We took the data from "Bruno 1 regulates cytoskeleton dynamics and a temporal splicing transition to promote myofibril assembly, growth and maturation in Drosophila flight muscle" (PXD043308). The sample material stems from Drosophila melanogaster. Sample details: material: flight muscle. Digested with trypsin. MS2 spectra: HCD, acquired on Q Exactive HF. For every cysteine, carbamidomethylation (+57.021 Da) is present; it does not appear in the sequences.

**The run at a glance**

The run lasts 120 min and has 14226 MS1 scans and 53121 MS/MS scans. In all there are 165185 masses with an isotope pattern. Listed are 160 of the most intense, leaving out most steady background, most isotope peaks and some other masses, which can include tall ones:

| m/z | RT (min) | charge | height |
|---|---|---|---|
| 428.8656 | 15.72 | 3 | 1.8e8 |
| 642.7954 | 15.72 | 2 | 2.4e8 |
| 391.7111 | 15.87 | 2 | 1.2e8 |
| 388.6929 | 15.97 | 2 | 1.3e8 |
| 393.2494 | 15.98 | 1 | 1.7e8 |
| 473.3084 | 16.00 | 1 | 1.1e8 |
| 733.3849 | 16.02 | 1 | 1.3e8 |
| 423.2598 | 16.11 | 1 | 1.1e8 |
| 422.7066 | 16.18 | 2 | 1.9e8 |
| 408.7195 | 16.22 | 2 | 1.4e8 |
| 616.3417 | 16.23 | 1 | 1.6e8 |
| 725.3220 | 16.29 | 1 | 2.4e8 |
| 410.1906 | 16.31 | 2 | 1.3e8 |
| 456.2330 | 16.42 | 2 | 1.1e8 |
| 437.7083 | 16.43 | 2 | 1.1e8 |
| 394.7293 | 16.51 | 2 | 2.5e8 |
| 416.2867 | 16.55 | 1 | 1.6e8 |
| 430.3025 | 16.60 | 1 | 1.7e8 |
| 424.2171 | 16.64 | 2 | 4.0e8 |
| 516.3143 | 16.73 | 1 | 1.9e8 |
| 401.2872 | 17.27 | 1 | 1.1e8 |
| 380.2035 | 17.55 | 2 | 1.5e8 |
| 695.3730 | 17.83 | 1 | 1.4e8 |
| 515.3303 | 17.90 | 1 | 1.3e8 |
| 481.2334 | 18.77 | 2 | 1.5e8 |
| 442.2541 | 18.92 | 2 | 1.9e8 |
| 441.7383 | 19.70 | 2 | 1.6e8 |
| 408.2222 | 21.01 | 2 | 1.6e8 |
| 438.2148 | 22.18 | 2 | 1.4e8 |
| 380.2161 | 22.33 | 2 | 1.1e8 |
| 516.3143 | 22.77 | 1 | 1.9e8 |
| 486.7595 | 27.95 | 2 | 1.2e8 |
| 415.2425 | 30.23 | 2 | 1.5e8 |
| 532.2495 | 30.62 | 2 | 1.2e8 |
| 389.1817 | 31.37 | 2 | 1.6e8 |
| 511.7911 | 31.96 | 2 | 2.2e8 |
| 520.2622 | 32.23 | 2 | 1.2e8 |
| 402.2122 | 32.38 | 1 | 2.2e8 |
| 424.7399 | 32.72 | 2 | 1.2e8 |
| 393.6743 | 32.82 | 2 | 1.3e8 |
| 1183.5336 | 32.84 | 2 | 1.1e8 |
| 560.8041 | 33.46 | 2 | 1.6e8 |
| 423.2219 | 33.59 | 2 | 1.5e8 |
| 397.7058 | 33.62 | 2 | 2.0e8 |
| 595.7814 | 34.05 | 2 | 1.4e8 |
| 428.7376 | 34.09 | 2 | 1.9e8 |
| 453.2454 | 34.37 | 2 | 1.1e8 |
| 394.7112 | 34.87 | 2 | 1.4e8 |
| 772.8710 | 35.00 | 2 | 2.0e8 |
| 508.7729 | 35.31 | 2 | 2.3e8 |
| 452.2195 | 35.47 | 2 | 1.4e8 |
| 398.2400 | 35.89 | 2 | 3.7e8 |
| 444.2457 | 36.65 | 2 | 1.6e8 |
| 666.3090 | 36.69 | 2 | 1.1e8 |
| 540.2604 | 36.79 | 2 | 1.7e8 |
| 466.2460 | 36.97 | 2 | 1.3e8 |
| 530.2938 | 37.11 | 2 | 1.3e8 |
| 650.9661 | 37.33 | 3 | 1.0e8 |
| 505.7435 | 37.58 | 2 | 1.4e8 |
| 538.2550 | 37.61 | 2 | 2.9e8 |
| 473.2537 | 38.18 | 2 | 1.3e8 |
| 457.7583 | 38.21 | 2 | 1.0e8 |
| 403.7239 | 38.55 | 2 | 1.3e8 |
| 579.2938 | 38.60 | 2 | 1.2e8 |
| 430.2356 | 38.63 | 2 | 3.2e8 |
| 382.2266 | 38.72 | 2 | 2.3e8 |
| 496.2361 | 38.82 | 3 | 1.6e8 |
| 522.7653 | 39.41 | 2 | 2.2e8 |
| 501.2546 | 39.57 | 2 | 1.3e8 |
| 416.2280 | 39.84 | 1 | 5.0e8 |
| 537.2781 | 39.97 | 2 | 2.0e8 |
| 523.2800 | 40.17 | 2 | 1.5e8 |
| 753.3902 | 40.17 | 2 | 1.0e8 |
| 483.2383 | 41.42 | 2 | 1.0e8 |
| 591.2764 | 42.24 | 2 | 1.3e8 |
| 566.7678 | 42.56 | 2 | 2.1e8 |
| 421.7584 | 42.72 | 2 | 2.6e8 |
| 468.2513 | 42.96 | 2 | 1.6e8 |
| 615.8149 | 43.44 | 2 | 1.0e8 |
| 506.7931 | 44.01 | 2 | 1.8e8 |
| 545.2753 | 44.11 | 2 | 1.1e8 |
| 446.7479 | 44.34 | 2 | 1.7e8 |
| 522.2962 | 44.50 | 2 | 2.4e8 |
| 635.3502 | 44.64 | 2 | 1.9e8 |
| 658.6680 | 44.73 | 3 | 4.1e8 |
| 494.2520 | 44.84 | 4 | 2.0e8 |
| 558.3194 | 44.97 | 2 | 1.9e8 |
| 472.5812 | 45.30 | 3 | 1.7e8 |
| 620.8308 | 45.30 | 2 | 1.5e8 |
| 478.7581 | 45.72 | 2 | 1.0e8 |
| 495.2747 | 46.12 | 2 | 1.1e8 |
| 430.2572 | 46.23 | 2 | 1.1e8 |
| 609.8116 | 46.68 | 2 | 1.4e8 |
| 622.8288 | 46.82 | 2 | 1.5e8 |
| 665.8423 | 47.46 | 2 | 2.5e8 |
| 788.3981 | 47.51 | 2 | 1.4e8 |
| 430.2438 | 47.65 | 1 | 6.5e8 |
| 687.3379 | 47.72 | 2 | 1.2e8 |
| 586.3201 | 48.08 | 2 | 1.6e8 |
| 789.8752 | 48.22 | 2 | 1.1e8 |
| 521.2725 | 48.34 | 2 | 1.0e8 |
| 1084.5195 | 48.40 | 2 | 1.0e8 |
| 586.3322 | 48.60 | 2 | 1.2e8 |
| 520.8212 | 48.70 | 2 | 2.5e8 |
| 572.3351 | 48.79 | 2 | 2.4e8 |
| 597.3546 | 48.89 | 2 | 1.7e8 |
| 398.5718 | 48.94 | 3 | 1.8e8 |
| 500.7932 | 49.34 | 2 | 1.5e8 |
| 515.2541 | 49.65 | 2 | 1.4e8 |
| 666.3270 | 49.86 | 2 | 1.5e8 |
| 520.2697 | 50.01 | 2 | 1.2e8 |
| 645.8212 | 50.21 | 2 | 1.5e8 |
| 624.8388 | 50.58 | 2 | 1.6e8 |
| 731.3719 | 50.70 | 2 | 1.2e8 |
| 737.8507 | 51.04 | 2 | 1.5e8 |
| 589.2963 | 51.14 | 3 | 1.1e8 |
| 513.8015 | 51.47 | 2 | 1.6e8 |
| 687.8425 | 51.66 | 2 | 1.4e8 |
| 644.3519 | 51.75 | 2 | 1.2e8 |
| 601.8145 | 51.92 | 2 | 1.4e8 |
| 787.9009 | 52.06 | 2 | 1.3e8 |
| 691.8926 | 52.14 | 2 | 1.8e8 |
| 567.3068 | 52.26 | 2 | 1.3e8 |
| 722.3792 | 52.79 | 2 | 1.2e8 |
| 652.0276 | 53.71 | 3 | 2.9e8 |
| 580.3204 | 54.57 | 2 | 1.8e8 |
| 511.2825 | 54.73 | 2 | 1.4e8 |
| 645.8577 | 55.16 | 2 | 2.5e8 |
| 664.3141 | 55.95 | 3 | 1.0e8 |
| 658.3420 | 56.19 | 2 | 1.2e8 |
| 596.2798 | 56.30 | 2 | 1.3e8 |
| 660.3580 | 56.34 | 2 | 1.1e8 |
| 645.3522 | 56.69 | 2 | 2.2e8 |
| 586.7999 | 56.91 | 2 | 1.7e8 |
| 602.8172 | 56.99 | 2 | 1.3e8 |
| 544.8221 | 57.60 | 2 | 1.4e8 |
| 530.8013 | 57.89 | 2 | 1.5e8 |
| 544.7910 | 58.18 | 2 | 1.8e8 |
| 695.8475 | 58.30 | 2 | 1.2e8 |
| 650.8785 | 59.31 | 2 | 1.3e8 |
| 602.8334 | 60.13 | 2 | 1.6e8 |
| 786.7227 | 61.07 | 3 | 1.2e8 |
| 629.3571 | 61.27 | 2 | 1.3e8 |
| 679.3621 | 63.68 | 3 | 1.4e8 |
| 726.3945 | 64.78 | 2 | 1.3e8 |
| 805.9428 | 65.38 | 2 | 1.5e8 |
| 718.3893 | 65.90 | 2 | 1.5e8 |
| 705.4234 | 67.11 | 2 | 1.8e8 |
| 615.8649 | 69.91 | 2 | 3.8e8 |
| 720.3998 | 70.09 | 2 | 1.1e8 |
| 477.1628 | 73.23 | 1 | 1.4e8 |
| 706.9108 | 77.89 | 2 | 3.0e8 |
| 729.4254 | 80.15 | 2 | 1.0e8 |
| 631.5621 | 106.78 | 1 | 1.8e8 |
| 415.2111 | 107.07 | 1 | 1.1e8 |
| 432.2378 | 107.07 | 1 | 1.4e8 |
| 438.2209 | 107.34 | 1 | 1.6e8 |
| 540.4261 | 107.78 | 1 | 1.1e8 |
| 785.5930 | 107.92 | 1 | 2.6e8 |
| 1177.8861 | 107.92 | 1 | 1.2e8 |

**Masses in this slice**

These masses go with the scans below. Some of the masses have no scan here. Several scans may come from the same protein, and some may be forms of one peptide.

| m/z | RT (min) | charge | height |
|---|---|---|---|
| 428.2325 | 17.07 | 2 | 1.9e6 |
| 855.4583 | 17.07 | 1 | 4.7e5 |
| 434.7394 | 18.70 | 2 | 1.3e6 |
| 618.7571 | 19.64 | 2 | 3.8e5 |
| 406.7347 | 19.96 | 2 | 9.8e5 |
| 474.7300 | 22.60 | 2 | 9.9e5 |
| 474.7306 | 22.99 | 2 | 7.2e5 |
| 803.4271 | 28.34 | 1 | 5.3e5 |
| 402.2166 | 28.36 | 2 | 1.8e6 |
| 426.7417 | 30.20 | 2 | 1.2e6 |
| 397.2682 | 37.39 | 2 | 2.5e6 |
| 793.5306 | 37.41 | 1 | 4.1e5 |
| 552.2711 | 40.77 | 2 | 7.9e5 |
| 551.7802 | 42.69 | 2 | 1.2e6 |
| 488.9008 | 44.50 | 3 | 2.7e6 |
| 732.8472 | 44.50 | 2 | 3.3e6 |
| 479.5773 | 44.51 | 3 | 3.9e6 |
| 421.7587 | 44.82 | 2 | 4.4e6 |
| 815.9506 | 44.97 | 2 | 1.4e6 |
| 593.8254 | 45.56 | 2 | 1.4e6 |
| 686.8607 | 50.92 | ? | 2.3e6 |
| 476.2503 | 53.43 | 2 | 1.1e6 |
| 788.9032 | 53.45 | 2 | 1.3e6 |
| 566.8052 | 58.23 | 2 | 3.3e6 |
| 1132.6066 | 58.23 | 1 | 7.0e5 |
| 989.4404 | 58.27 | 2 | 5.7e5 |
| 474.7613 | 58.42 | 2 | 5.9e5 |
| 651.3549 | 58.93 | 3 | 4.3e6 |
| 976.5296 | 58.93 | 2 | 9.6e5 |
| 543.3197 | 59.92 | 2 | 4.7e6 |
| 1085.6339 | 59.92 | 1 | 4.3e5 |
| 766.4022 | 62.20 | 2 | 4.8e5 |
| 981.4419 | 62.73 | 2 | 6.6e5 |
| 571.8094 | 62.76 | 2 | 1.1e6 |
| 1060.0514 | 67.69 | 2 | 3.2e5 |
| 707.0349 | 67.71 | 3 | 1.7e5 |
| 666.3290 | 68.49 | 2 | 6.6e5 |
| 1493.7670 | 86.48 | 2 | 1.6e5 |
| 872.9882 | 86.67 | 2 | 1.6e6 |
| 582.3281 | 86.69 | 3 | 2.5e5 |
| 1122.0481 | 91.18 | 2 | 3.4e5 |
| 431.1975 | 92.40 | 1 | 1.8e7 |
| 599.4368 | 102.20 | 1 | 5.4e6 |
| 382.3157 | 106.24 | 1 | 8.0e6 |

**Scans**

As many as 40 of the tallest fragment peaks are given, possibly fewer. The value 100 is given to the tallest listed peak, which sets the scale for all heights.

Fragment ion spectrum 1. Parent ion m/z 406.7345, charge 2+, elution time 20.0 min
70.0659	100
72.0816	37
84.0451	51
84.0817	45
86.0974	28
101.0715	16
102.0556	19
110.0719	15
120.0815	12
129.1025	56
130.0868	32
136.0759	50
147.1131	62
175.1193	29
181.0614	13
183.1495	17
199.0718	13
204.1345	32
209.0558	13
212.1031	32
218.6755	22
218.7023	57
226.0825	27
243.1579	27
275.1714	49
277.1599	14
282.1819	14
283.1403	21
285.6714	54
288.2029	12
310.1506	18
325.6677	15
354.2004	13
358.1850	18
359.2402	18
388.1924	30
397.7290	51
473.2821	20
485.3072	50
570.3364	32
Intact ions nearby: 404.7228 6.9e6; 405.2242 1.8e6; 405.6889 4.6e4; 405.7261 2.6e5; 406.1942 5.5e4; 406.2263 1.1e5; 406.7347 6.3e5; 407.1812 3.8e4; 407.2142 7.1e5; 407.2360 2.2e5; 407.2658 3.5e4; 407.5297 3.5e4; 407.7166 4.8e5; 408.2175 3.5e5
Match: QGAAPIAGK [very strong]
Labelled peaks: imm. P 70.07, y1 147.11, y1-H2O 129.10, prec-H2O 2+ 397.73, imm. Q-NH3 84.05, y5 485.31, y3 275.17, imm. K-NH3 84.08, y2 204.13, y1-NH3 130.09, imm. L/I 86.10, y5 2+ 243.16, b4-H2O 310.15, a1 101.07, internal API 282.18

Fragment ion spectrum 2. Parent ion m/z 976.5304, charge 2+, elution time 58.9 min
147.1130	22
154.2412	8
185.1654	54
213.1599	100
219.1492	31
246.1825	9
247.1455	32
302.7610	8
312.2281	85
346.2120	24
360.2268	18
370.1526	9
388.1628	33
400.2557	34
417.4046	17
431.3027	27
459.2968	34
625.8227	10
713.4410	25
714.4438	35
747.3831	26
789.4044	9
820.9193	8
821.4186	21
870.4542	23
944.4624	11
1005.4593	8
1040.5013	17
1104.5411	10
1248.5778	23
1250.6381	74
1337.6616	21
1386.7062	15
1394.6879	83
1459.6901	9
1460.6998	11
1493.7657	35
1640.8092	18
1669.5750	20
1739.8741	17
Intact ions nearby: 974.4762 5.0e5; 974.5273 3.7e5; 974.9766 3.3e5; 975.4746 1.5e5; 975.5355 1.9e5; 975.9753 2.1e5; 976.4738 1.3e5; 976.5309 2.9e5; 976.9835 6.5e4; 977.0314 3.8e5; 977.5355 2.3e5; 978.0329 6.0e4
Match: IVVFVGSPINHEEGDLVK [very strong]
Labelled peaks: b2 213.16, b3 312.23, y13 1394.69, y11 1250.64, a2 185.17, y14 1493.77, b4 459.30, internal VF 247.15, internal VF-CO 219.15, a4 431.30, y14 2+ 747.38, internal VVF 346.21, y16 2+ 870.45, y1 147.11, y12 1337.66, y9 1040.50, y11 2+ 625.82, y2 246.18, y7 789.40, y15 2+ 820.92

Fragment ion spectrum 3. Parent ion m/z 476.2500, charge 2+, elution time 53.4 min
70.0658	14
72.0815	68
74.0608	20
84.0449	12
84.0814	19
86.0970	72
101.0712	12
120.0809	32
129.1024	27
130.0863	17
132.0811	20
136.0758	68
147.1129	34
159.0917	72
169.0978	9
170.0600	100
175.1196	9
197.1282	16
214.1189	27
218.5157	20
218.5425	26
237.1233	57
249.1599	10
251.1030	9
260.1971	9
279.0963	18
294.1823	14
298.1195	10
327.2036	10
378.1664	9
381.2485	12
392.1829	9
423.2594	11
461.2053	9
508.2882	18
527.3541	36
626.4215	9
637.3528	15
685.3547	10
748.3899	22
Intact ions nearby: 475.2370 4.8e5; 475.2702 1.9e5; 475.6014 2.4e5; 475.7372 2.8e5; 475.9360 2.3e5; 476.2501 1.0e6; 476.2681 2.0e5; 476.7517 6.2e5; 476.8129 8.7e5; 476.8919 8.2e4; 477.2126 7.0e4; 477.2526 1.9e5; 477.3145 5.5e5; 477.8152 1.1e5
Match: WQVDYLK [very strong]
Labelled peaks: imm. W 159.09, imm. L/I 86.10, imm. Y 136.08, imm. V 72.08, y1 147.11, y1-H2O 129.10, y6-NH3 748.39, imm. K-NH3 84.08, internal DY 279.10, y1-NH3 130.09, y5 637.35, imm. Q-NH3 84.04, imm. Q 101.07, y3 423.26, b2-NH3 298.12, internal VDY 378.17, internal DY-CO 251.10, y2 260.20, internal DYL 392.18

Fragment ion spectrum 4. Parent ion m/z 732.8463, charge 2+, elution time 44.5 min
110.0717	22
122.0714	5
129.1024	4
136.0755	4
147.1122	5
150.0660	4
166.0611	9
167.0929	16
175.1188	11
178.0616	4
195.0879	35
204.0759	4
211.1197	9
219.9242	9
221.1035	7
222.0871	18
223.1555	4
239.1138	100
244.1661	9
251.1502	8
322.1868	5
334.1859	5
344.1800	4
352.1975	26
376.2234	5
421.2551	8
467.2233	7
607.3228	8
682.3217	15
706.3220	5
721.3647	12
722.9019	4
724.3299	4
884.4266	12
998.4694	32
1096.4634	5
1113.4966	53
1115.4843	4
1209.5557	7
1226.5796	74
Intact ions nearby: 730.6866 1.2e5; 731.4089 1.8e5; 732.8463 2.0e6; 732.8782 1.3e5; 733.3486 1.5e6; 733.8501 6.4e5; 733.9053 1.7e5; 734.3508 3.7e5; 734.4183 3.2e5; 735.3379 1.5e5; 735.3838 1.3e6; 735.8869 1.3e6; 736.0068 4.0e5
Match: THLDNYNGEVFR [very strong]
Labelled peaks: b2 239.11, y10 1226.58, y9 1113.50, y8 998.47, b3 352.20, imm. H 110.07, y11 2+ 682.32, y7 884.43, y6 721.36, y1 175.12, a2 211.12, y5 607.32, y3 421.26, internal HL 251.15, y10-NH3 1209.56, b4 467.22, b2-H2O 221.10, b3-H2O 334.19, y2 322.19, y9-NH3 1096.46, internal HL-CO 223.16, prec-NH3 2+ 724.33, imm. Y 136.08

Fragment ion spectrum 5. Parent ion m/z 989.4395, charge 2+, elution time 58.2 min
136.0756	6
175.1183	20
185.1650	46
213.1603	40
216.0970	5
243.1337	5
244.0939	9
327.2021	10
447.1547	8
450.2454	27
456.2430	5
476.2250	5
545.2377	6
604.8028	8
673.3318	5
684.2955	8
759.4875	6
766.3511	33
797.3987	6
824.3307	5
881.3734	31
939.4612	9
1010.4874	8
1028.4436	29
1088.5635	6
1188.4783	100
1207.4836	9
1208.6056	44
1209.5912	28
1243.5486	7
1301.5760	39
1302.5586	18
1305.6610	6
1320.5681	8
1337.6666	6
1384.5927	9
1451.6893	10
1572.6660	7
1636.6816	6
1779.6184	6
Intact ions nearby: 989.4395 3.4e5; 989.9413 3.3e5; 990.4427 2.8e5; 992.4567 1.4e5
Match: VLESTM[Oxidation]ICFDNSDFQR [very strong]
Labelled peaks: y9 1188.48, a2 185.17, b2 213.16, y10 1301.58, y6 766.35, y7 881.37, y8 1028.44, y3 450.25, y1 175.12, y11-CH4SO 1384.59, y13 1636.68, internal LE 243.13

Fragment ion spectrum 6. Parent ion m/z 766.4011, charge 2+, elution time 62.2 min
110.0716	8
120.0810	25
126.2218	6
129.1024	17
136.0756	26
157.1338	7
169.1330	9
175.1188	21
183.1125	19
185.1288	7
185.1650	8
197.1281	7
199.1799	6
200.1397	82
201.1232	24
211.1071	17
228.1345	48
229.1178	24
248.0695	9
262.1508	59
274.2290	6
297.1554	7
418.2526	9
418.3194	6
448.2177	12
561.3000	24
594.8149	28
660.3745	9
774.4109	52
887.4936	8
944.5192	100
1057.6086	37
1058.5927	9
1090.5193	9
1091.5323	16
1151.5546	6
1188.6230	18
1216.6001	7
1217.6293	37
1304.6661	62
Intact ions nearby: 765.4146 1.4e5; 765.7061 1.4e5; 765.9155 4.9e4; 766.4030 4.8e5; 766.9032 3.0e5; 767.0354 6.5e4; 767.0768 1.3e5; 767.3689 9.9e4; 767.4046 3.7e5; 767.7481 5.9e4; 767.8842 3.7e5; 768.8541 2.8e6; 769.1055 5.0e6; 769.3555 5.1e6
Match: NLSCLGINVIADSR [very strong]
Labelled peaks: y9 944.52, a2 200.14, y12 1304.67, y2 262.15, y7 774.41, b2 228.13, y10 1057.61, y11 1217.63, y5 561.30, internal LS 201.12, y1 175.12, internal LS-H2O 183.11, b2-NH3 211.11, y4 448.22, internal SC 248.07, y6 660.37, y8 887.49, internal IA-CO 157.13, b3-H2O 297.16, internal IA 185.13

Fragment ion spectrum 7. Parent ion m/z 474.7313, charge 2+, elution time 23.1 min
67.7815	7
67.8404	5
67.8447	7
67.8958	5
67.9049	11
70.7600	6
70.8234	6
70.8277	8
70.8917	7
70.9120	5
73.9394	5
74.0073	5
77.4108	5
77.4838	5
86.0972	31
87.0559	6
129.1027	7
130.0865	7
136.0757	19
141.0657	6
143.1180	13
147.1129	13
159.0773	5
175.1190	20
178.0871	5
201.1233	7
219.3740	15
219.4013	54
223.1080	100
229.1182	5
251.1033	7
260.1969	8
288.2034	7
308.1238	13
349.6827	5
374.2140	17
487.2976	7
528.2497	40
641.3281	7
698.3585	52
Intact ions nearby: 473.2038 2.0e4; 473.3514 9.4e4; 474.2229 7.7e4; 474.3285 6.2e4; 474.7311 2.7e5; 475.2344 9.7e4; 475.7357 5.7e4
Match: SYGISHER [strong]
Labelled peaks: a2 223.11, y6 698.36, y4 528.25, imm. L/I 86.10, y1 175.12, imm. Y 136.08, b3 308.12, b2 251.10, internal IS 201.12, y6 2+ 349.68

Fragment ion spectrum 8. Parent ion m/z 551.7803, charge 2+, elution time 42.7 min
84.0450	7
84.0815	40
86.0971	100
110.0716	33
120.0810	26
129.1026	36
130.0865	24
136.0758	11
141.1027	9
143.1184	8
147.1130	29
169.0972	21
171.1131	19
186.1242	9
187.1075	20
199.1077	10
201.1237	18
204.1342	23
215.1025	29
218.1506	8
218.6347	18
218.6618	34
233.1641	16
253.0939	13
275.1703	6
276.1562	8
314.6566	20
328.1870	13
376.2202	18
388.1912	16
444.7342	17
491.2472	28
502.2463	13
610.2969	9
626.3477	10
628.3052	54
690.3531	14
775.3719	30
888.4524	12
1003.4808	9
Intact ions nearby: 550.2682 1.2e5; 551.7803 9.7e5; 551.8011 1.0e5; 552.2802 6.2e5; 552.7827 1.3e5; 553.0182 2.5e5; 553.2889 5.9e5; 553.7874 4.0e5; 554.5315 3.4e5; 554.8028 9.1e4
Match: VDLFHDTAGK [very strong]
Labelled peaks: imm. L/I 86.10, y6 628.31, imm. K-NH3 84.08, y1-H2O 129.10, imm. H 110.07, y7 775.37, b2 215.10, y1 147.11, y5 491.25, imm. F 120.08, y1-NH3 130.09, y2 204.13, y6 2+ 314.66, a2 187.11, y4 376.22, y8 2+ 444.73, y7 2+ 388.19, b3 328.19, y9 2+ 502.25, internal HD 253.09, y8 888.45, y9 1003.48, y6-H2O 610.30, y2-H2O 186.12, y3 275.17

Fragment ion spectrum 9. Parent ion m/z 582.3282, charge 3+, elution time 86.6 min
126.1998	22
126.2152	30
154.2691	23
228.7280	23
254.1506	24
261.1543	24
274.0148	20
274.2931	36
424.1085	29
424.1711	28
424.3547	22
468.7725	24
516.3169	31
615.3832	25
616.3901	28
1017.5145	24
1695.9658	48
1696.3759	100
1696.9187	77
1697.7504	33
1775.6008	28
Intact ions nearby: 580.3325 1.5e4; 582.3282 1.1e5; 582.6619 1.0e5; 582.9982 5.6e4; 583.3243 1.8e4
Match: LASLSTDLSEIVAALNK [strong]
Labelled peaks: y5 516.32, y6 615.38, b3-H2O 254.15, b10 1017.51, y2 261.15

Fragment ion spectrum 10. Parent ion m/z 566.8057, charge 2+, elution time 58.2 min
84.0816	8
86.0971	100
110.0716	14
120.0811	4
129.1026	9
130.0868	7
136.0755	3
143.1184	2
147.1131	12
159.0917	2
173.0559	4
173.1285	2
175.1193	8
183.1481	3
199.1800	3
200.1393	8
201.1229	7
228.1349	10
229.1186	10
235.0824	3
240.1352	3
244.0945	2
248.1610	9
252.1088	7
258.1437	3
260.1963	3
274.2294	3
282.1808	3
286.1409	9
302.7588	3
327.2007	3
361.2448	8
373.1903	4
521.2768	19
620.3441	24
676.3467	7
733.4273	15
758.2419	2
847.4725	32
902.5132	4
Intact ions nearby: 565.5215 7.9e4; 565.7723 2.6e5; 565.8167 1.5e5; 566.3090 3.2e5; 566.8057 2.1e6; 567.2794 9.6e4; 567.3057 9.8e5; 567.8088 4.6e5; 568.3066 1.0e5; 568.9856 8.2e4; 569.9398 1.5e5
Match: DGINLVCLTK [very strong]
Labelled peaks: imm. L/I 86.10, y7 847.47, y5 620.34, y4 521.28, y6 733.43, y1 147.11, internal IN 228.13, y1-H2O 129.10, b3 286.14, y2 248.16, imm. K-NH3 84.08, internal IN-CO 200.14, y3 361.24, y1-NH3 130.09, b2 173.06, internal LVC 373.19, a3 258.14, internal NLV 327.20

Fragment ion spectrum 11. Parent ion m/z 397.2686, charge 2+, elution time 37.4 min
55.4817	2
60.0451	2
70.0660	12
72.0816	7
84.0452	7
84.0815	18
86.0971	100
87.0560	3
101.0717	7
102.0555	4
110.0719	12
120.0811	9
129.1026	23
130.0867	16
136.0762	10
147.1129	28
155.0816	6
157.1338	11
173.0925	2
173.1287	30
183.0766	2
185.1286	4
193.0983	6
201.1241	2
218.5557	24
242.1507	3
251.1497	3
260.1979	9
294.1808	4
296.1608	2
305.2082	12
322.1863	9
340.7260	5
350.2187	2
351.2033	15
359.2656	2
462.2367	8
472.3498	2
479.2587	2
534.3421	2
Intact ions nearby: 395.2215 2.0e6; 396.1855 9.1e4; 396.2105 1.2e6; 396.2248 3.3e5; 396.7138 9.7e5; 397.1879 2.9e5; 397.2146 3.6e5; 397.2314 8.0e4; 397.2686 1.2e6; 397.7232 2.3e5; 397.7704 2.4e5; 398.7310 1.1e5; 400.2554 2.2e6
Match: IAHLVLK [very strong]
Labelled peaks: imm. L/I 86.10, y1 147.11, y1-H2O 129.10, imm. K-NH3 84.08, y1-NH3 130.09, y5 2+ 305.21, imm. H 110.07, a2 157.13, y2 260.20, b3 322.19, imm. V 72.08, y6 2+ 340.73, b2 185.13, internal HL 251.15, y4 472.35, y3 359.27, b5 534.34, internal HLV 350.22

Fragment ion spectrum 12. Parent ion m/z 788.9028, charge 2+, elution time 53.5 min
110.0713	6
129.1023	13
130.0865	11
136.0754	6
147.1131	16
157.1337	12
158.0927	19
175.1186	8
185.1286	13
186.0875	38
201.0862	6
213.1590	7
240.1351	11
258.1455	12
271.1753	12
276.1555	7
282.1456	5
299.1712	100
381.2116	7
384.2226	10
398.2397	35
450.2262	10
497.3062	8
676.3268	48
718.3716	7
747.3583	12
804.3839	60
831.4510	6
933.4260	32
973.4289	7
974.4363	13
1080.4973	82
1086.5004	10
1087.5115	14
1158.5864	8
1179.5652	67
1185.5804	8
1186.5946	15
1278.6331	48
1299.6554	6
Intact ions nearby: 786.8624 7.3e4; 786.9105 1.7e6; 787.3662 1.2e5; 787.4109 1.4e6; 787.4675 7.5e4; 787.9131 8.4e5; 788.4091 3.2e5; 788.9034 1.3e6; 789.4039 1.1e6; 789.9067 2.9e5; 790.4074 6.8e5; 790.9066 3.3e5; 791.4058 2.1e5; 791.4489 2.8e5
Match: NAIVVFEGAPETSSR [very strong]
Labelled peaks: b3 299.17, y10 1080.50, y11 1179.57, y8 804.38, y12 1278.63, y6 676.33, b2 186.09, b4 398.24, y9 933.43, a2 158.09, internal AI 185.13, y7 747.36, internal AI-CO 157.13, a3 271.18, y4 450.23, y1 175.12, b5 497.31, internal IV 213.16, b4-NH3 381.21, b3-NH3 282.15

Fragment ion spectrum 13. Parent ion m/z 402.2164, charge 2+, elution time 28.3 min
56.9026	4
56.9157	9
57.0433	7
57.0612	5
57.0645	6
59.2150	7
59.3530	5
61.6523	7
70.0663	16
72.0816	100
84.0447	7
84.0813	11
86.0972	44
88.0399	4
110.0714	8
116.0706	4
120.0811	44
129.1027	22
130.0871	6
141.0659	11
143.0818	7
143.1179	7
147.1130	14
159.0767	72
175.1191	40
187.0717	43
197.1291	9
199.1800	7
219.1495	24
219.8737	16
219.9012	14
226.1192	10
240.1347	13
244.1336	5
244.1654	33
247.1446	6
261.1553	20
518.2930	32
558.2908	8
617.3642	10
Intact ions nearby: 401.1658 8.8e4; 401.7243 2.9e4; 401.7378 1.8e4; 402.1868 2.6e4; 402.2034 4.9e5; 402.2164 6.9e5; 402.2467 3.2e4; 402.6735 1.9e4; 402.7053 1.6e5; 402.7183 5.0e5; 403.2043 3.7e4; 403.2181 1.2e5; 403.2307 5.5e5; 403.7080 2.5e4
Match: DAVGSLNK [very strong]
Labelled peaks: imm. V 72.08, a2 159.08, imm. L/I 86.10, b2 187.07, y5 518.29, y1-H2O 129.10, y2 261.16, y1 147.11, imm. K-NH3 84.08, y6 617.36, y1-NH3 130.09, y2-NH3 244.13, a1 88.04

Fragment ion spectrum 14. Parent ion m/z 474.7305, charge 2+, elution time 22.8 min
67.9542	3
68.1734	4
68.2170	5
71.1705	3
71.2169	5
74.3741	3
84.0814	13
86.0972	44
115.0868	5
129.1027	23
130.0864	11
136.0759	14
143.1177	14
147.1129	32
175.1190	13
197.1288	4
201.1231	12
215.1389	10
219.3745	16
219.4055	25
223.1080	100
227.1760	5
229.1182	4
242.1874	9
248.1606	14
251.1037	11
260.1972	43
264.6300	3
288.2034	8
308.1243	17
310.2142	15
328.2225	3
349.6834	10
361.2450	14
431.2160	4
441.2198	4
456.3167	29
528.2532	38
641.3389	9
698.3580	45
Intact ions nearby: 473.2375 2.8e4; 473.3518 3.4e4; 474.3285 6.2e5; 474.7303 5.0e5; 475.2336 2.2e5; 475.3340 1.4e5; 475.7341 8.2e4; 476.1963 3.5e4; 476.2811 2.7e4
Same precursor as scan 7 and at about the same time. The peaks in common include that scan's b2, b3, y1, y4, y6 and y6 2+.
Match: SYGISHER [very strong]
Labelled peaks: a2 223.11, y6 698.36, imm. L/I 86.10, y4 528.25, b3 308.12, imm. Y 136.08, y1 175.12, internal IS 201.12, b2 251.10, y6 2+ 349.68, y5 641.34, y7 2+ 431.22, y3 441.22, y4 2+ 264.63

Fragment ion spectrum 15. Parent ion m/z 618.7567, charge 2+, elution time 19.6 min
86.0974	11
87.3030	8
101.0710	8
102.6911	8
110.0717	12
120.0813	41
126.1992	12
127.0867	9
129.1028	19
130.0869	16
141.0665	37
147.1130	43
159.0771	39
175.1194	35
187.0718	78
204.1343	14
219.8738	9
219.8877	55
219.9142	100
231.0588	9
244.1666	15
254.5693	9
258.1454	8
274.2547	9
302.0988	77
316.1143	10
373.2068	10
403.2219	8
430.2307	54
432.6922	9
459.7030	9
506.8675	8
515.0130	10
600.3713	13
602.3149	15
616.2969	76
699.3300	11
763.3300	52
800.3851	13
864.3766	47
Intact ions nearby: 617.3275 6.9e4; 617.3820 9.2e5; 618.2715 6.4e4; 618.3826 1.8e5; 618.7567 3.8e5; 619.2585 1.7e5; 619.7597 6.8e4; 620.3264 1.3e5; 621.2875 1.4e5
Match: ADDATM[Oxidation]GEGPEK [very strong]
Labelled peaks: b2 187.07, b3 302.10, y6 616.30, y4 430.23, y7 763.33, y8 864.38, y1 147.11, a2 159.08, y1-H2O 129.10, y1-NH3 130.09, y8-CH4SO 800.39, y7-CH4SO 699.33, y3 373.21, y8 2+ 432.69, y9-NH3 2+ 459.70, y2-H2O 258.15

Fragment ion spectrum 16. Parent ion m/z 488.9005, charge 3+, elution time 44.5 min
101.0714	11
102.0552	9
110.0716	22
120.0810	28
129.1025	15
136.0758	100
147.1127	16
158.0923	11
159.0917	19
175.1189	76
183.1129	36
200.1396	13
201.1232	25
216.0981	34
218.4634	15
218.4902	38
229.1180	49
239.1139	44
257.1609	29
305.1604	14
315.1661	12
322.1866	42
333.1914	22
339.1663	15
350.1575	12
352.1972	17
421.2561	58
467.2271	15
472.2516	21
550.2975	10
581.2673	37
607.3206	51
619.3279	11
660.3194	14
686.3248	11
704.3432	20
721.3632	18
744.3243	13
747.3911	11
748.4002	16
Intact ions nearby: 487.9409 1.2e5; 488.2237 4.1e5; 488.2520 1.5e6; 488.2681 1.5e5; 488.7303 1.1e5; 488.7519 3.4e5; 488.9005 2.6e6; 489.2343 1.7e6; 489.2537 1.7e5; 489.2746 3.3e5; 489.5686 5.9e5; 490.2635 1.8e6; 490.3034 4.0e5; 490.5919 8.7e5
The same neutral mass as scan 4, at another charge and at about the same time. The peaks in common include scan 4's b2, b3, b4, y1, y2, y3, y5 and y6.
Match: THLDNYNGEVFR [very strong]
Labelled peaks: imm. Y 136.08, y1 175.12, y3 421.26, y5 607.32, internal LD 229.12, b2 239.11, y2 322.19, b5 581.27, imm. F 120.08, internal LD-CO 201.12, imm. H 110.07, y6 721.36, b3 352.20, b4 467.23, y2-NH3 305.16, b6 744.32, y1-NH3 158.09, y4 550.30, imm. E 102.06

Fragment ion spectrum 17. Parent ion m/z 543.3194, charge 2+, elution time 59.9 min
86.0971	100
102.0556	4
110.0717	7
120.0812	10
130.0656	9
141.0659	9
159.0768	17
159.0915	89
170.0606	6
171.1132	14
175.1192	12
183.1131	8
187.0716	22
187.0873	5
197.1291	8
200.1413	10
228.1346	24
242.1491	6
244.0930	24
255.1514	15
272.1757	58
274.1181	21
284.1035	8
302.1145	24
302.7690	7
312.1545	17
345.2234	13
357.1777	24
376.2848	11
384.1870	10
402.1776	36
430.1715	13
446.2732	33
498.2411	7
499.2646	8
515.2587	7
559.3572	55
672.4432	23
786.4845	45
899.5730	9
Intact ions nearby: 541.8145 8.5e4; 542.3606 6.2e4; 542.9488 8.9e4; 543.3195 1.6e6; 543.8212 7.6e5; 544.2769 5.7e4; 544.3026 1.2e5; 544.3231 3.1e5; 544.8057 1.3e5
Match: GEINLLTGIR [very strong]
Labelled peaks: imm. L/I 86.10, y5 559.36, y7 786.48, y4 446.27, internal EIN 357.18, y6 672.44, b2 187.07, a2 159.08, y3 345.22, y1 175.12, y8 899.57, imm. E 102.06

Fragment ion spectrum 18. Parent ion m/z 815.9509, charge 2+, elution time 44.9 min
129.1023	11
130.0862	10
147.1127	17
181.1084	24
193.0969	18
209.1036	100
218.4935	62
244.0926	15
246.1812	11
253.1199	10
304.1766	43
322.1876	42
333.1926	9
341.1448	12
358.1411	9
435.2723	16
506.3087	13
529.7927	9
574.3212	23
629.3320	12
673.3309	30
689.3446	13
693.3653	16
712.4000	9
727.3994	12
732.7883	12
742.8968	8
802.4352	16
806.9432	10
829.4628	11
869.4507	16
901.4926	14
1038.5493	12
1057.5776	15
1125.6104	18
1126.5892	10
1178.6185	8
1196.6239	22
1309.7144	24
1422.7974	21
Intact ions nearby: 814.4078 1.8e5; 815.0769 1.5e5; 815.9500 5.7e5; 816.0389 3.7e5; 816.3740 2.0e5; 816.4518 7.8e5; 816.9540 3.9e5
Match: HAILASHVLDAEQVK [very strong]
Labelled peaks: b2 209.10, b3-H2O 304.18, b3 322.19, a2 181.11, y12 1309.71, y5 574.32, y11 1196.62, y13 1422.80, y1 147.11, b13 2+ 693.37, b4 435.27, y7 802.44, b10 1057.58, y8 901.49, b5 506.31, y6 689.34, y9 1038.55, b12 2+ 629.33, y1-H2O 129.10, y2 246.18, b8 829.46, prec-H2O 2+ 806.94, y1-NH3 130.09, b14 2+ 742.90, y11-H2O 1178.62

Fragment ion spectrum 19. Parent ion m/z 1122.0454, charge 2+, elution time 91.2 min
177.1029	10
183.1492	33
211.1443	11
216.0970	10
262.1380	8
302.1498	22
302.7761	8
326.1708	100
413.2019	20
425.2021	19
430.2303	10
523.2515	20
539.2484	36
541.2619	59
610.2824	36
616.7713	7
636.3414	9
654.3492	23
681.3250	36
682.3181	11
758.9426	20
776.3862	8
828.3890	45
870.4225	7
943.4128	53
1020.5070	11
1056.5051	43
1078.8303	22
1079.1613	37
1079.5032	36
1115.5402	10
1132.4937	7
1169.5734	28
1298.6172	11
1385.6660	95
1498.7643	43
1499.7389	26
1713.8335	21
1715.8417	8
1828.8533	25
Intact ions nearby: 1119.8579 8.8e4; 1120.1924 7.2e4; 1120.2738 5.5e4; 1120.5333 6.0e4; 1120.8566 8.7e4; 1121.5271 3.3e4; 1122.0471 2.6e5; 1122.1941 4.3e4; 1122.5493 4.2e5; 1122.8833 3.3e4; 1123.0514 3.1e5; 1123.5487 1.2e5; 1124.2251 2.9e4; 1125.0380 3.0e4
Match: GFPLDSQISELLDFAANYDK [very strong]
Labelled peaks: internal PLD 326.17, y12 1385.67, internal PLDSQ 541.26, y8 943.41, y7 828.39, y13 1498.76, y9 1056.51, y6 681.33, y5 610.28, y4 539.25, internal PL-CO 183.15, y10 1169.57, y16 1828.85, internal PLDSQI 654.35, b3 302.15, y15 1713.83, internal PLDS 413.20, y3 425.20, internal PL 211.14, y11 1298.62, internal SQ 216.10, a2 177.10, y2 262.14

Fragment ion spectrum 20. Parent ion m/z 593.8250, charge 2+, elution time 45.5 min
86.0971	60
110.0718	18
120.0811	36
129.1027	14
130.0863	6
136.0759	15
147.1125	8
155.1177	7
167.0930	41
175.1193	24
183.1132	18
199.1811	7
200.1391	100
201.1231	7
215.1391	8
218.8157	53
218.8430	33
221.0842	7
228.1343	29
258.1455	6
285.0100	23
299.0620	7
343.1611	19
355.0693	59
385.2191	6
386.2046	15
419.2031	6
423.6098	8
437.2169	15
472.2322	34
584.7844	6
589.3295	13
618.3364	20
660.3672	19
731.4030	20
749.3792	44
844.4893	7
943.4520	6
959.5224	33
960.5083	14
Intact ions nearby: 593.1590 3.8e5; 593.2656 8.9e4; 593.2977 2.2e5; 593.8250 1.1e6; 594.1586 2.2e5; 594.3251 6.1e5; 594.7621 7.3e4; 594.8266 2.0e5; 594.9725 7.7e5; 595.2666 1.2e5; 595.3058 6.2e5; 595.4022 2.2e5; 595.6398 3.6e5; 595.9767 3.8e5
Match: NIDLAASVQQK [very strong]
Labelled peaks: a2 200.14, imm. L/I 86.10, y9 959.52, b2 228.13, y7 731.40, y6 660.37, b3 343.16, y3-NH3 386.20, y1-H2O 129.10, y5 589.33, y1 147.11, y8 844.49, y1-NH3 130.09, y2-NH3 258.15, y3-H2O 385.22

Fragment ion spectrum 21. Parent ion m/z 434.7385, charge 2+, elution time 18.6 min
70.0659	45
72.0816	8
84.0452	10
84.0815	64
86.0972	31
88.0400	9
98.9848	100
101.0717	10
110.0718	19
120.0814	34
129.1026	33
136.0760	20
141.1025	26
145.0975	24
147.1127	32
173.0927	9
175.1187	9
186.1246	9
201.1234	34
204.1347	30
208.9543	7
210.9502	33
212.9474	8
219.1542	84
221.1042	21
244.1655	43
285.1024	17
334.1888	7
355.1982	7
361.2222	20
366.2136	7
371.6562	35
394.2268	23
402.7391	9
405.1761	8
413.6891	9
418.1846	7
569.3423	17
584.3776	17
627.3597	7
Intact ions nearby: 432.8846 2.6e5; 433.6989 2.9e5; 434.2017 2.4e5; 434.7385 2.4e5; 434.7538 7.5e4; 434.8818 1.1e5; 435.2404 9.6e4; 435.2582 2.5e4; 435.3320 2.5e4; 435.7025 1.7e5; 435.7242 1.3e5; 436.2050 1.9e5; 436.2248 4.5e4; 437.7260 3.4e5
Match: M[Oxidation]HLVQPK [very strong]
Labelled peaks: imm. K-NH3 84.08, imm. P 70.07, y2 244.17, y1-H2O 129.10, y1 147.11, imm. L/I 86.10, b2-CH4SO 221.10, y6 2+ 361.22, imm. H 110.07, y5 584.38, b2 285.10, imm. Q-NH3 84.05, imm. Q 101.07, prec-CH4SO 2+ 402.74, imm. V 72.08, y3-NH3 355.20, b3-CH4SO 334.19

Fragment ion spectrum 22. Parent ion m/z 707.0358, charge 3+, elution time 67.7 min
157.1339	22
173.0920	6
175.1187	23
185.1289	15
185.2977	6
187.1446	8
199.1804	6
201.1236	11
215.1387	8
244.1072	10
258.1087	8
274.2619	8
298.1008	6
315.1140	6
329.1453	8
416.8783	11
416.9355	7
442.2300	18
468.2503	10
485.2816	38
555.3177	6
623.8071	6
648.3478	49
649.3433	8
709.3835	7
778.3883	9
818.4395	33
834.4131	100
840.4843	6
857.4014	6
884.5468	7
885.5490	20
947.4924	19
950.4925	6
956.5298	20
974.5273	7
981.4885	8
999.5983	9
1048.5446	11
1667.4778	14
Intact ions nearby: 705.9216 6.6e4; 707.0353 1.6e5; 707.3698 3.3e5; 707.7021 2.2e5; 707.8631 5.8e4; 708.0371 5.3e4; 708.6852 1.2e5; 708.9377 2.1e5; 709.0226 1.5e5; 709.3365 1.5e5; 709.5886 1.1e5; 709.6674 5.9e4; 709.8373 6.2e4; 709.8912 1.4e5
Match: IAEQIATLCATLGEYPNVR [very strong]
Labelled peaks: y7 834.41, y5 648.35, y4 485.28, y1 175.12, a2 157.13, y8 947.49, b4 442.23, b2 185.13, y9 1048.54, internal TL 215.14, internal TL-CO 187.14, internal EQ 258.11, internal AEQ 329.15, b7-H2O 709.38, internal AT 173.09, b8 840.48, b5 555.32

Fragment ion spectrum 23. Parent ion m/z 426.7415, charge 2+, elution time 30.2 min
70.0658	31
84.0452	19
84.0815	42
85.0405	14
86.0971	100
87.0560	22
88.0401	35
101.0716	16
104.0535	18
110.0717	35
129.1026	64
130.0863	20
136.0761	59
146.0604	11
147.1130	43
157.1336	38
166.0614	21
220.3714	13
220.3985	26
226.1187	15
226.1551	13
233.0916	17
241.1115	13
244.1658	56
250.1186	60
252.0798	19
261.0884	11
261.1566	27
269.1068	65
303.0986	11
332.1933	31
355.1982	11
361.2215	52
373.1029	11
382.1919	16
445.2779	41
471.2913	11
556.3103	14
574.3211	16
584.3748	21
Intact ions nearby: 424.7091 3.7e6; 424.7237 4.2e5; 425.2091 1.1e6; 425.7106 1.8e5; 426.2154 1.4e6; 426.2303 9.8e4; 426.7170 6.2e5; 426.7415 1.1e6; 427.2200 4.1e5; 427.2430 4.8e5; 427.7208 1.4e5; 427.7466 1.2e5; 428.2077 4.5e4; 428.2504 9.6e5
Against scan 21, this peptide measures about 15.99 Da lighter. Shared peaks include scan 21's y1, y2, y5 and y6 2+. Shifted by that mass: scan 21's b2 to 269.11.
Match: MHLVQPK [very strong]
Labelled peaks: imm. L/I 86.10, b2 269.11, y1-H2O 129.10, y2 244.17, y6 2+ 361.22, y1 147.11, imm. K-NH3 84.08, imm. H 110.07, imm. P 70.07, y5 584.37, y1-NH3 130.09, imm. Q-NH3 84.05, imm. M 104.05, imm. Q 101.07, b3 382.19, internal QP 226.12, y2-H2O 226.16, a2 241.11, y4 471.29, y3-NH3 355.20

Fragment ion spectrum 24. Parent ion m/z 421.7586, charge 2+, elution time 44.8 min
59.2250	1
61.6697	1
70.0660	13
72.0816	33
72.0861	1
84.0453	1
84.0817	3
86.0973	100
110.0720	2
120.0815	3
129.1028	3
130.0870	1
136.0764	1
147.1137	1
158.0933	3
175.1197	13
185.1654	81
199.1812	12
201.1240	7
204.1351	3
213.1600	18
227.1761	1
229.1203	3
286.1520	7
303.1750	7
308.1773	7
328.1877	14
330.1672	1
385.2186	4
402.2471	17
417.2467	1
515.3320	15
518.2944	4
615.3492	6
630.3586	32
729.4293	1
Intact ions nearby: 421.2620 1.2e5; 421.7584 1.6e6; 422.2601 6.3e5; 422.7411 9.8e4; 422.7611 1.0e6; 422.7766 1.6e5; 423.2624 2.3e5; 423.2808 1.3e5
Match: LVDIVGAR [very strong]
Labelled peaks: imm. L/I 86.10, a2 185.17, imm. V 72.08, y6 630.36, b2 213.16, y4 402.25, y5 515.33, b3 328.19, y1 175.12, y3 303.18, y3-NH3 286.15, internal DI-CO 201.12, y4-NH3 385.22, y1-NH3 158.09, internal DI 229.12, y7 729.43

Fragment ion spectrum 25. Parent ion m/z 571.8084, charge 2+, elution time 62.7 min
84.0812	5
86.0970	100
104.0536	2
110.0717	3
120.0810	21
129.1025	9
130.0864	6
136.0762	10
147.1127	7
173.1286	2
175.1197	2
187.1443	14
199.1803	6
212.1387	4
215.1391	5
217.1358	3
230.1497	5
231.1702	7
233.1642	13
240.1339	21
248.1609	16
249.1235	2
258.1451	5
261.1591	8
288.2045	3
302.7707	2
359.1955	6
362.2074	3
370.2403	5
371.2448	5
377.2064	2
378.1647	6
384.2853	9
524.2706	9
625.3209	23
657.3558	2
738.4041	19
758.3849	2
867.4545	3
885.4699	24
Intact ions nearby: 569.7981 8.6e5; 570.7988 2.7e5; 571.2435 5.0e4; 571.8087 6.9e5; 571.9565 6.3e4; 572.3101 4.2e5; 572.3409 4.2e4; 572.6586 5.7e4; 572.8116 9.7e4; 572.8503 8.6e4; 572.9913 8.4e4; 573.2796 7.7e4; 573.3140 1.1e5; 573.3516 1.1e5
Match: GSIFLTFETK [very strong]
Labelled peaks: imm. L/I 86.10, y7 885.47, y5 625.32, imm. F 120.08, b3-H2O 240.13, y6 738.40, y2 248.16, internal LT-CO 187.14, internal IF-CO 233.16, y4 524.27, y1-H2O 129.10, internal IF 261.16, y1 147.11, internal TFE 378.16, y1-NH3 130.09, y3-H2O 359.20, a3 230.15, imm. K-NH3 84.08, internal LT 215.14, b3 258.15, internal FLT 362.21, y7-H2O 867.45, internal TF 249.12, y3 377.21

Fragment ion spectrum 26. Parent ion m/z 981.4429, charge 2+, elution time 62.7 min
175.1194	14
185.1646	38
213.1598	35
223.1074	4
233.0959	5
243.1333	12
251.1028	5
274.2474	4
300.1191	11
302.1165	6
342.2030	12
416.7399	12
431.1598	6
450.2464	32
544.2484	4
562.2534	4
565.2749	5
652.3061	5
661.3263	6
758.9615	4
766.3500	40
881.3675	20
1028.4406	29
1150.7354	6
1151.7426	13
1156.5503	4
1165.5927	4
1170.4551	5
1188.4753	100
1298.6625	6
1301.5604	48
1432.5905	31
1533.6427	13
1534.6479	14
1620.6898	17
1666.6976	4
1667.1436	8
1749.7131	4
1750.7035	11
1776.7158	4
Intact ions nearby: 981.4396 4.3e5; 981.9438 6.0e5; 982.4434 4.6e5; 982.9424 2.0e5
Relative to scan 5, the neutral mass is about 15.99 Da lighter. The peaks in common include scan 5's b2, y1, y3, y6, y7, y8, y9 and y10. Moved by the same mass: that scan's y13 to 1620.69.
Match: VLESTMICFDNSDFQR [very strong]
Labelled peaks: y9 1188.48, y10 1301.56, y6 766.35, a2 185.16, b2 213.16, y3 450.25, y11 1432.59, y8 1028.44, y7 881.37, y13 1620.69, y1 175.12, y12 isotope 1534.65, y12 1533.64, b3 342.20, internal LE 243.13, b6 661.33, y4 565.27, y5 652.31, internal TM 233.10, y9-H2O 1170.46, y14 1749.71

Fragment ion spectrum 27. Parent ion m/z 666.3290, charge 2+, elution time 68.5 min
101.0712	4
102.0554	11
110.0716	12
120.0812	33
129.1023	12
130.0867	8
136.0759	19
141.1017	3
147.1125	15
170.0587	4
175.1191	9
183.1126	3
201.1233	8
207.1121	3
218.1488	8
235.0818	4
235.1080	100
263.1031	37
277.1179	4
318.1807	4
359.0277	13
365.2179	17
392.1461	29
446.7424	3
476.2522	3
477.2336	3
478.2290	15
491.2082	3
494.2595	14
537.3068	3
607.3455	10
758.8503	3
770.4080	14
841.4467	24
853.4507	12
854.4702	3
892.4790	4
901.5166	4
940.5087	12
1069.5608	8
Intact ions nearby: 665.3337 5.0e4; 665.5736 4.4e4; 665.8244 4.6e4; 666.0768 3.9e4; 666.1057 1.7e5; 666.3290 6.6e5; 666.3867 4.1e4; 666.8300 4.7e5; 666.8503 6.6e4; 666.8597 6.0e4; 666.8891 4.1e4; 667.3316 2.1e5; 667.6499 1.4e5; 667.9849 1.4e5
Match: DFEVAYIEFAK [very strong]
Labelled peaks: a2 235.11, b2 263.10, imm. F 120.08, b3 392.15, y7 841.45, imm. Y 136.08, y3 365.22, y1 147.11, y6 770.41, y4 494.26, y1-H2O 129.10, y8 940.51, imm. E 102.06, y5 607.35, y2-NH3 201.12, y9 1069.56, y1-NH3 130.09, y2 218.15, internal FE 277.12, y4-H2O 476.25, b4 491.21, y4-NH3 477.23

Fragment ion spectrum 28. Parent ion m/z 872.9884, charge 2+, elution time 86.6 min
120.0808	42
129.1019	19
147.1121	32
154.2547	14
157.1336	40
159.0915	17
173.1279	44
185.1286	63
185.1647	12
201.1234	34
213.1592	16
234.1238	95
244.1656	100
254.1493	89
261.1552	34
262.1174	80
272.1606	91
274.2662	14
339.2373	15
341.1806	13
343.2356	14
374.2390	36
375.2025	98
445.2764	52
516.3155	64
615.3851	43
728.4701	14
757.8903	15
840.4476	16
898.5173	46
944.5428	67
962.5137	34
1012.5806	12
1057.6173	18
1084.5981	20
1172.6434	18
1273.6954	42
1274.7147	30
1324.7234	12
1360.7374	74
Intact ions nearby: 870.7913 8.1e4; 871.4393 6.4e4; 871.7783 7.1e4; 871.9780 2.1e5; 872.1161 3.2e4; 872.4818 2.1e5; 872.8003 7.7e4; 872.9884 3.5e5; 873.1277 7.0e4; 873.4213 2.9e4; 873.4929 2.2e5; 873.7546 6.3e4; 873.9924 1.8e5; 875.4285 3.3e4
The same neutral mass as scan 9, in a different charge state and at about the same time. Recurring here: scan 9's y2, y5 and y6.
Match: LASLSTDLSEIVAALNK [very strong]
Labelled peaks: a3 244.17, b3 272.16, b3-H2O 254.15, y13 1360.74, y9 944.54, y5 516.32, b2 185.13, y4 445.28, internal SL-CO 173.13, y6 615.39, y12 1273.70, a2 157.13, y3 374.24, internal SL 201.12, y2 261.16, y1 147.11, y1-H2O 129.10, y10 1057.62, y11 1172.64, internal IV 213.16, y7 728.47, internal IV-CO 185.16

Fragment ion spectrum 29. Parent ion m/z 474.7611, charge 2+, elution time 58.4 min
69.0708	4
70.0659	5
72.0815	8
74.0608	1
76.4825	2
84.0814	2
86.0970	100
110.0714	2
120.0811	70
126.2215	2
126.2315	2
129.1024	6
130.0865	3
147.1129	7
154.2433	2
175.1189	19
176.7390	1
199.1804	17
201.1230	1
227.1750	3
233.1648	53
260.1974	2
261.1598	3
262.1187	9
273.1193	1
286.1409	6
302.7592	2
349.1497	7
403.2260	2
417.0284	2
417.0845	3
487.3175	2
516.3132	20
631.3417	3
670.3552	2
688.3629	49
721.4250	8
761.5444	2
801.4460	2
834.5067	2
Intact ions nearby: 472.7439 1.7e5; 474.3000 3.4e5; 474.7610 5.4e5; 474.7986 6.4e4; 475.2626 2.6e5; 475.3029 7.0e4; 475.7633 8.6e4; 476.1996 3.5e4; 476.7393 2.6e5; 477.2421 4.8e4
Match: FIGDLLDR [very strong]
Labelled peaks: imm. L/I 86.10, imm. F 120.08, a2 233.16, y6 688.36, y4 516.31, y1 175.12, internal LL-CO 199.18, internal IGD 286.14, b2 261.16, internal LL 227.18, y5 631.34, y3 403.23, y7 801.45, y6-H2O 670.36, y2-NH3 273.12

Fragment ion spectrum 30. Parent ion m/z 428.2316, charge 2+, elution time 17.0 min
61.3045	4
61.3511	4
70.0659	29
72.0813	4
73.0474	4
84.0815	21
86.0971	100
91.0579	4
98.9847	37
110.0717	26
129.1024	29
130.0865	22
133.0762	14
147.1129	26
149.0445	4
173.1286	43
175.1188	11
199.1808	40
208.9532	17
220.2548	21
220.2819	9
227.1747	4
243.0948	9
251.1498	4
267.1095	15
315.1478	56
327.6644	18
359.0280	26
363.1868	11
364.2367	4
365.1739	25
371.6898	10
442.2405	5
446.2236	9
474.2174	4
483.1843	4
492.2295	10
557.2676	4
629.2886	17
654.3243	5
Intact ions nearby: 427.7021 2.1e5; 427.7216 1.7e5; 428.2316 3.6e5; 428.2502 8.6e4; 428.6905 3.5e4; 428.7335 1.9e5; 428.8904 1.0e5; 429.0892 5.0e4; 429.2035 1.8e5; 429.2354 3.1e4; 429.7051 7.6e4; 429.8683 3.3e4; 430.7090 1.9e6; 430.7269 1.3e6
Match: LLHESEK [strong]
Labelled peaks: imm. L/I 86.10, y5 2+ 315.15, a2 199.18, y1-H2O 129.10, y1 147.11, imm. H 110.07, y1-NH3 130.09, imm. K-NH3 84.08, y5 629.29, internal HE 267.11, y3 363.19, y4 492.23, y6 2+ 371.69, b2 227.17, internal LH 251.15, y4-H2O 474.22, b3 364.24, internal HESE 483.18

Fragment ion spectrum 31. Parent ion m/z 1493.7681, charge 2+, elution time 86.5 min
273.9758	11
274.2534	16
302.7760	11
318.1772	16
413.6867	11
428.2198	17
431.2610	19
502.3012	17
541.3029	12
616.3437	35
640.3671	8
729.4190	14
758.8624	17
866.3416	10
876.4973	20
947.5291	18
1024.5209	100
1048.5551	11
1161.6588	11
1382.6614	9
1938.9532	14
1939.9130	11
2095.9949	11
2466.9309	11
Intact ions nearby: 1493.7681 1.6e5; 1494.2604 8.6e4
Match: VNVDIVSFGDHGNNNEILTAFINALNGK selected as M+1 [strong]
Labelled peaks: y6 616.34, y8 876.50, y4 431.26, y9 947.53, b4 428.22, y5 502.30, y3 318.18, y7 729.42, b5 541.30, y11 1161.66, b6 640.37

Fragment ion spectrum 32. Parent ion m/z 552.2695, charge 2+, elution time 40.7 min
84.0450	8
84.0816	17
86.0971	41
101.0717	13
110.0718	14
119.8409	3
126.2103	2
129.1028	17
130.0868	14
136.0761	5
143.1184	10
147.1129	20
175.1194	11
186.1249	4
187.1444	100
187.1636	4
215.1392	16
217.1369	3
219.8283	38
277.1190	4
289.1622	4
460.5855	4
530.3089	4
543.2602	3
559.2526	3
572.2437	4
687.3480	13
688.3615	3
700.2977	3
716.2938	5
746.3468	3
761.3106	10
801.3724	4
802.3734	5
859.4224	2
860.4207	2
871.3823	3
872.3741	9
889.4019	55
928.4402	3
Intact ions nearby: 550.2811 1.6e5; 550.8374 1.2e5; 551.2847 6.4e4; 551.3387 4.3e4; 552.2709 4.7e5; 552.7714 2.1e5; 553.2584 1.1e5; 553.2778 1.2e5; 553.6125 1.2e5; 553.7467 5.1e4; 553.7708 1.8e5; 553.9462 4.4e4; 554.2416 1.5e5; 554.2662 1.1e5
Match: unassigned

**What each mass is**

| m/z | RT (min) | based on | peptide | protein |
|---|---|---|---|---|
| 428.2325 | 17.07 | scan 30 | LLHESEK | mRpL37 |
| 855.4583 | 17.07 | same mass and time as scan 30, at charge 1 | LLHESEK | mRpL37 |
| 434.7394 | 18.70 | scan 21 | M[Oxidation]HLVQPK | Rpn10 |
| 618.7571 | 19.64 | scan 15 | ADDATM[Oxidation]GEGPEK | Rop |
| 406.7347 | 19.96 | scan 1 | QGAAPIAGK | VhaSFD |
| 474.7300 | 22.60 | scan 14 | SYGISHER | mRpL37 |
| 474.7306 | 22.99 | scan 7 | SYGISHER | mRpL37 |
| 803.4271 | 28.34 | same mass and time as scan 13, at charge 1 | DAVGSLNK | Rpn10 |
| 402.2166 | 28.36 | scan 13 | DAVGSLNK | Rpn10 |
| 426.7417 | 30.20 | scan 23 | MHLVQPK | Rpn10 |
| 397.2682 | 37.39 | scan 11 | IAHLVLK | Rpn10 |
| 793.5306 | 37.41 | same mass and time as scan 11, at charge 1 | IAHLVLK | Rpn10 |
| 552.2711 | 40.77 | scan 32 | no label | - |
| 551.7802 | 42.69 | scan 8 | VDLFHDTAGK | VhaSFD |
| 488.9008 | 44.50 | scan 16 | THLDNYNGEVFR | mRpL37 |
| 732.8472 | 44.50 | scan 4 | THLDNYNGEVFR | mRpL37 |
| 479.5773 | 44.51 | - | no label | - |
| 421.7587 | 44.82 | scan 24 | LVDIVGAR | mRpL37 |
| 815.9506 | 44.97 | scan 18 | HAILASHVLDAEQVK | mRpL37 |
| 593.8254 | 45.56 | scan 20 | NIDLAASVQQK | Rop |
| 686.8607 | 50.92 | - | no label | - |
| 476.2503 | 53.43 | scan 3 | WQVDYLK | La |
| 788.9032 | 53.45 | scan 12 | NAIVVFEGAPETSSR | La |
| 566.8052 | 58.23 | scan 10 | DGINLVCLTK | Rpn10 |
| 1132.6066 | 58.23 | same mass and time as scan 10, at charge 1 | DGINLVCLTK | Rpn10 |
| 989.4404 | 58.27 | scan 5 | VLESTM[Oxidation]ICFDNSDFQR | Rpn10 |
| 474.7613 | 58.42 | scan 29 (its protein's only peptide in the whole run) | FIGDLLDR | GEO07393p1 (Q9VKQ5) (rests on one peptide) |
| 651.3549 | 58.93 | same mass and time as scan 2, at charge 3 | IVVFVGSPINHEEGDLVK | Rpn10 |
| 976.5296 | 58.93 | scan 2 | IVVFVGSPINHEEGDLVK | Rpn10 |
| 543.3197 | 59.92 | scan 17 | GEINLLTGIR | Rpn10 |
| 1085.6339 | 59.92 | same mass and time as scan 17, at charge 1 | GEINLLTGIR | Rpn10 |
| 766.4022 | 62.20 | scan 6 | NLSCLGINVIADSR | Rop |
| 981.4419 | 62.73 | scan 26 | VLESTMICFDNSDFQR | Rpn10 |
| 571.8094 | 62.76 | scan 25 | GSIFLTFETK | La |
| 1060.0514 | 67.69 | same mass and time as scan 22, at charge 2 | IAEQIATLCATLGEYPNVR | Rop |
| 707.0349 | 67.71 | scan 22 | IAEQIATLCATLGEYPNVR | Rop |
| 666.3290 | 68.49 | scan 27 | DFEVAYIEFAK | La |
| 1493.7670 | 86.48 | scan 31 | VNVDIVSFGDHGNNNEILTAFINALNGK selected as M+1 | Rpn10 |
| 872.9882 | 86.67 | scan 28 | LASLSTDLSEIVAALNK | La |
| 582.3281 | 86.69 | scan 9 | LASLSTDLSEIVAALNK | La |
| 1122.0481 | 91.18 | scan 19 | GFPLDSQISELLDFAANYDK | La |
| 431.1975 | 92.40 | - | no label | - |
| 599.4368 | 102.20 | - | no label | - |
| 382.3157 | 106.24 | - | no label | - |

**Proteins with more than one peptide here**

- Scans 1 and 8: 2 peptides of V-type proton ATPase subunit H (VhaSFD, Q9V3J1). These scans cover residues 105-114 and 459-467 of its 468 residues.
- Scans 2, 5, 10, 11, 13, 17, 21, 23, 26 and 31: 8 peptides of 26S proteasome non-ATPase regulatory subunit 4 (Rpn10, P55035). These scans cover residues 2-17, 31-40, 75-98, 109-126, 136-163 and 375-382 of its 396 residues.
- Scans 3, 9, 12, 19, 25, 27 and 28: 6 peptides of La protein homolog (La, P40796). These scans cover residues 96-112, 155-174, 195-204, 227-233, 263-277 and 289-299 of its 390 residues.
- Scans 4, 7, 14, 16, 18, 24 and 30: 5 peptides of Large ribosomal subunit protein mL37 (mRpL37, Q9VGW9). These scans cover residues 59-66, 135-149, 166-173, 182-188 and 388-399 of its 408 residues.
- Scans 6, 15, 20 and 22: 4 peptides of Protein ROP (Rop, Q07327). These scans cover residues 183-201, 209-219, 225-236 and 451-464 of its 597 residues.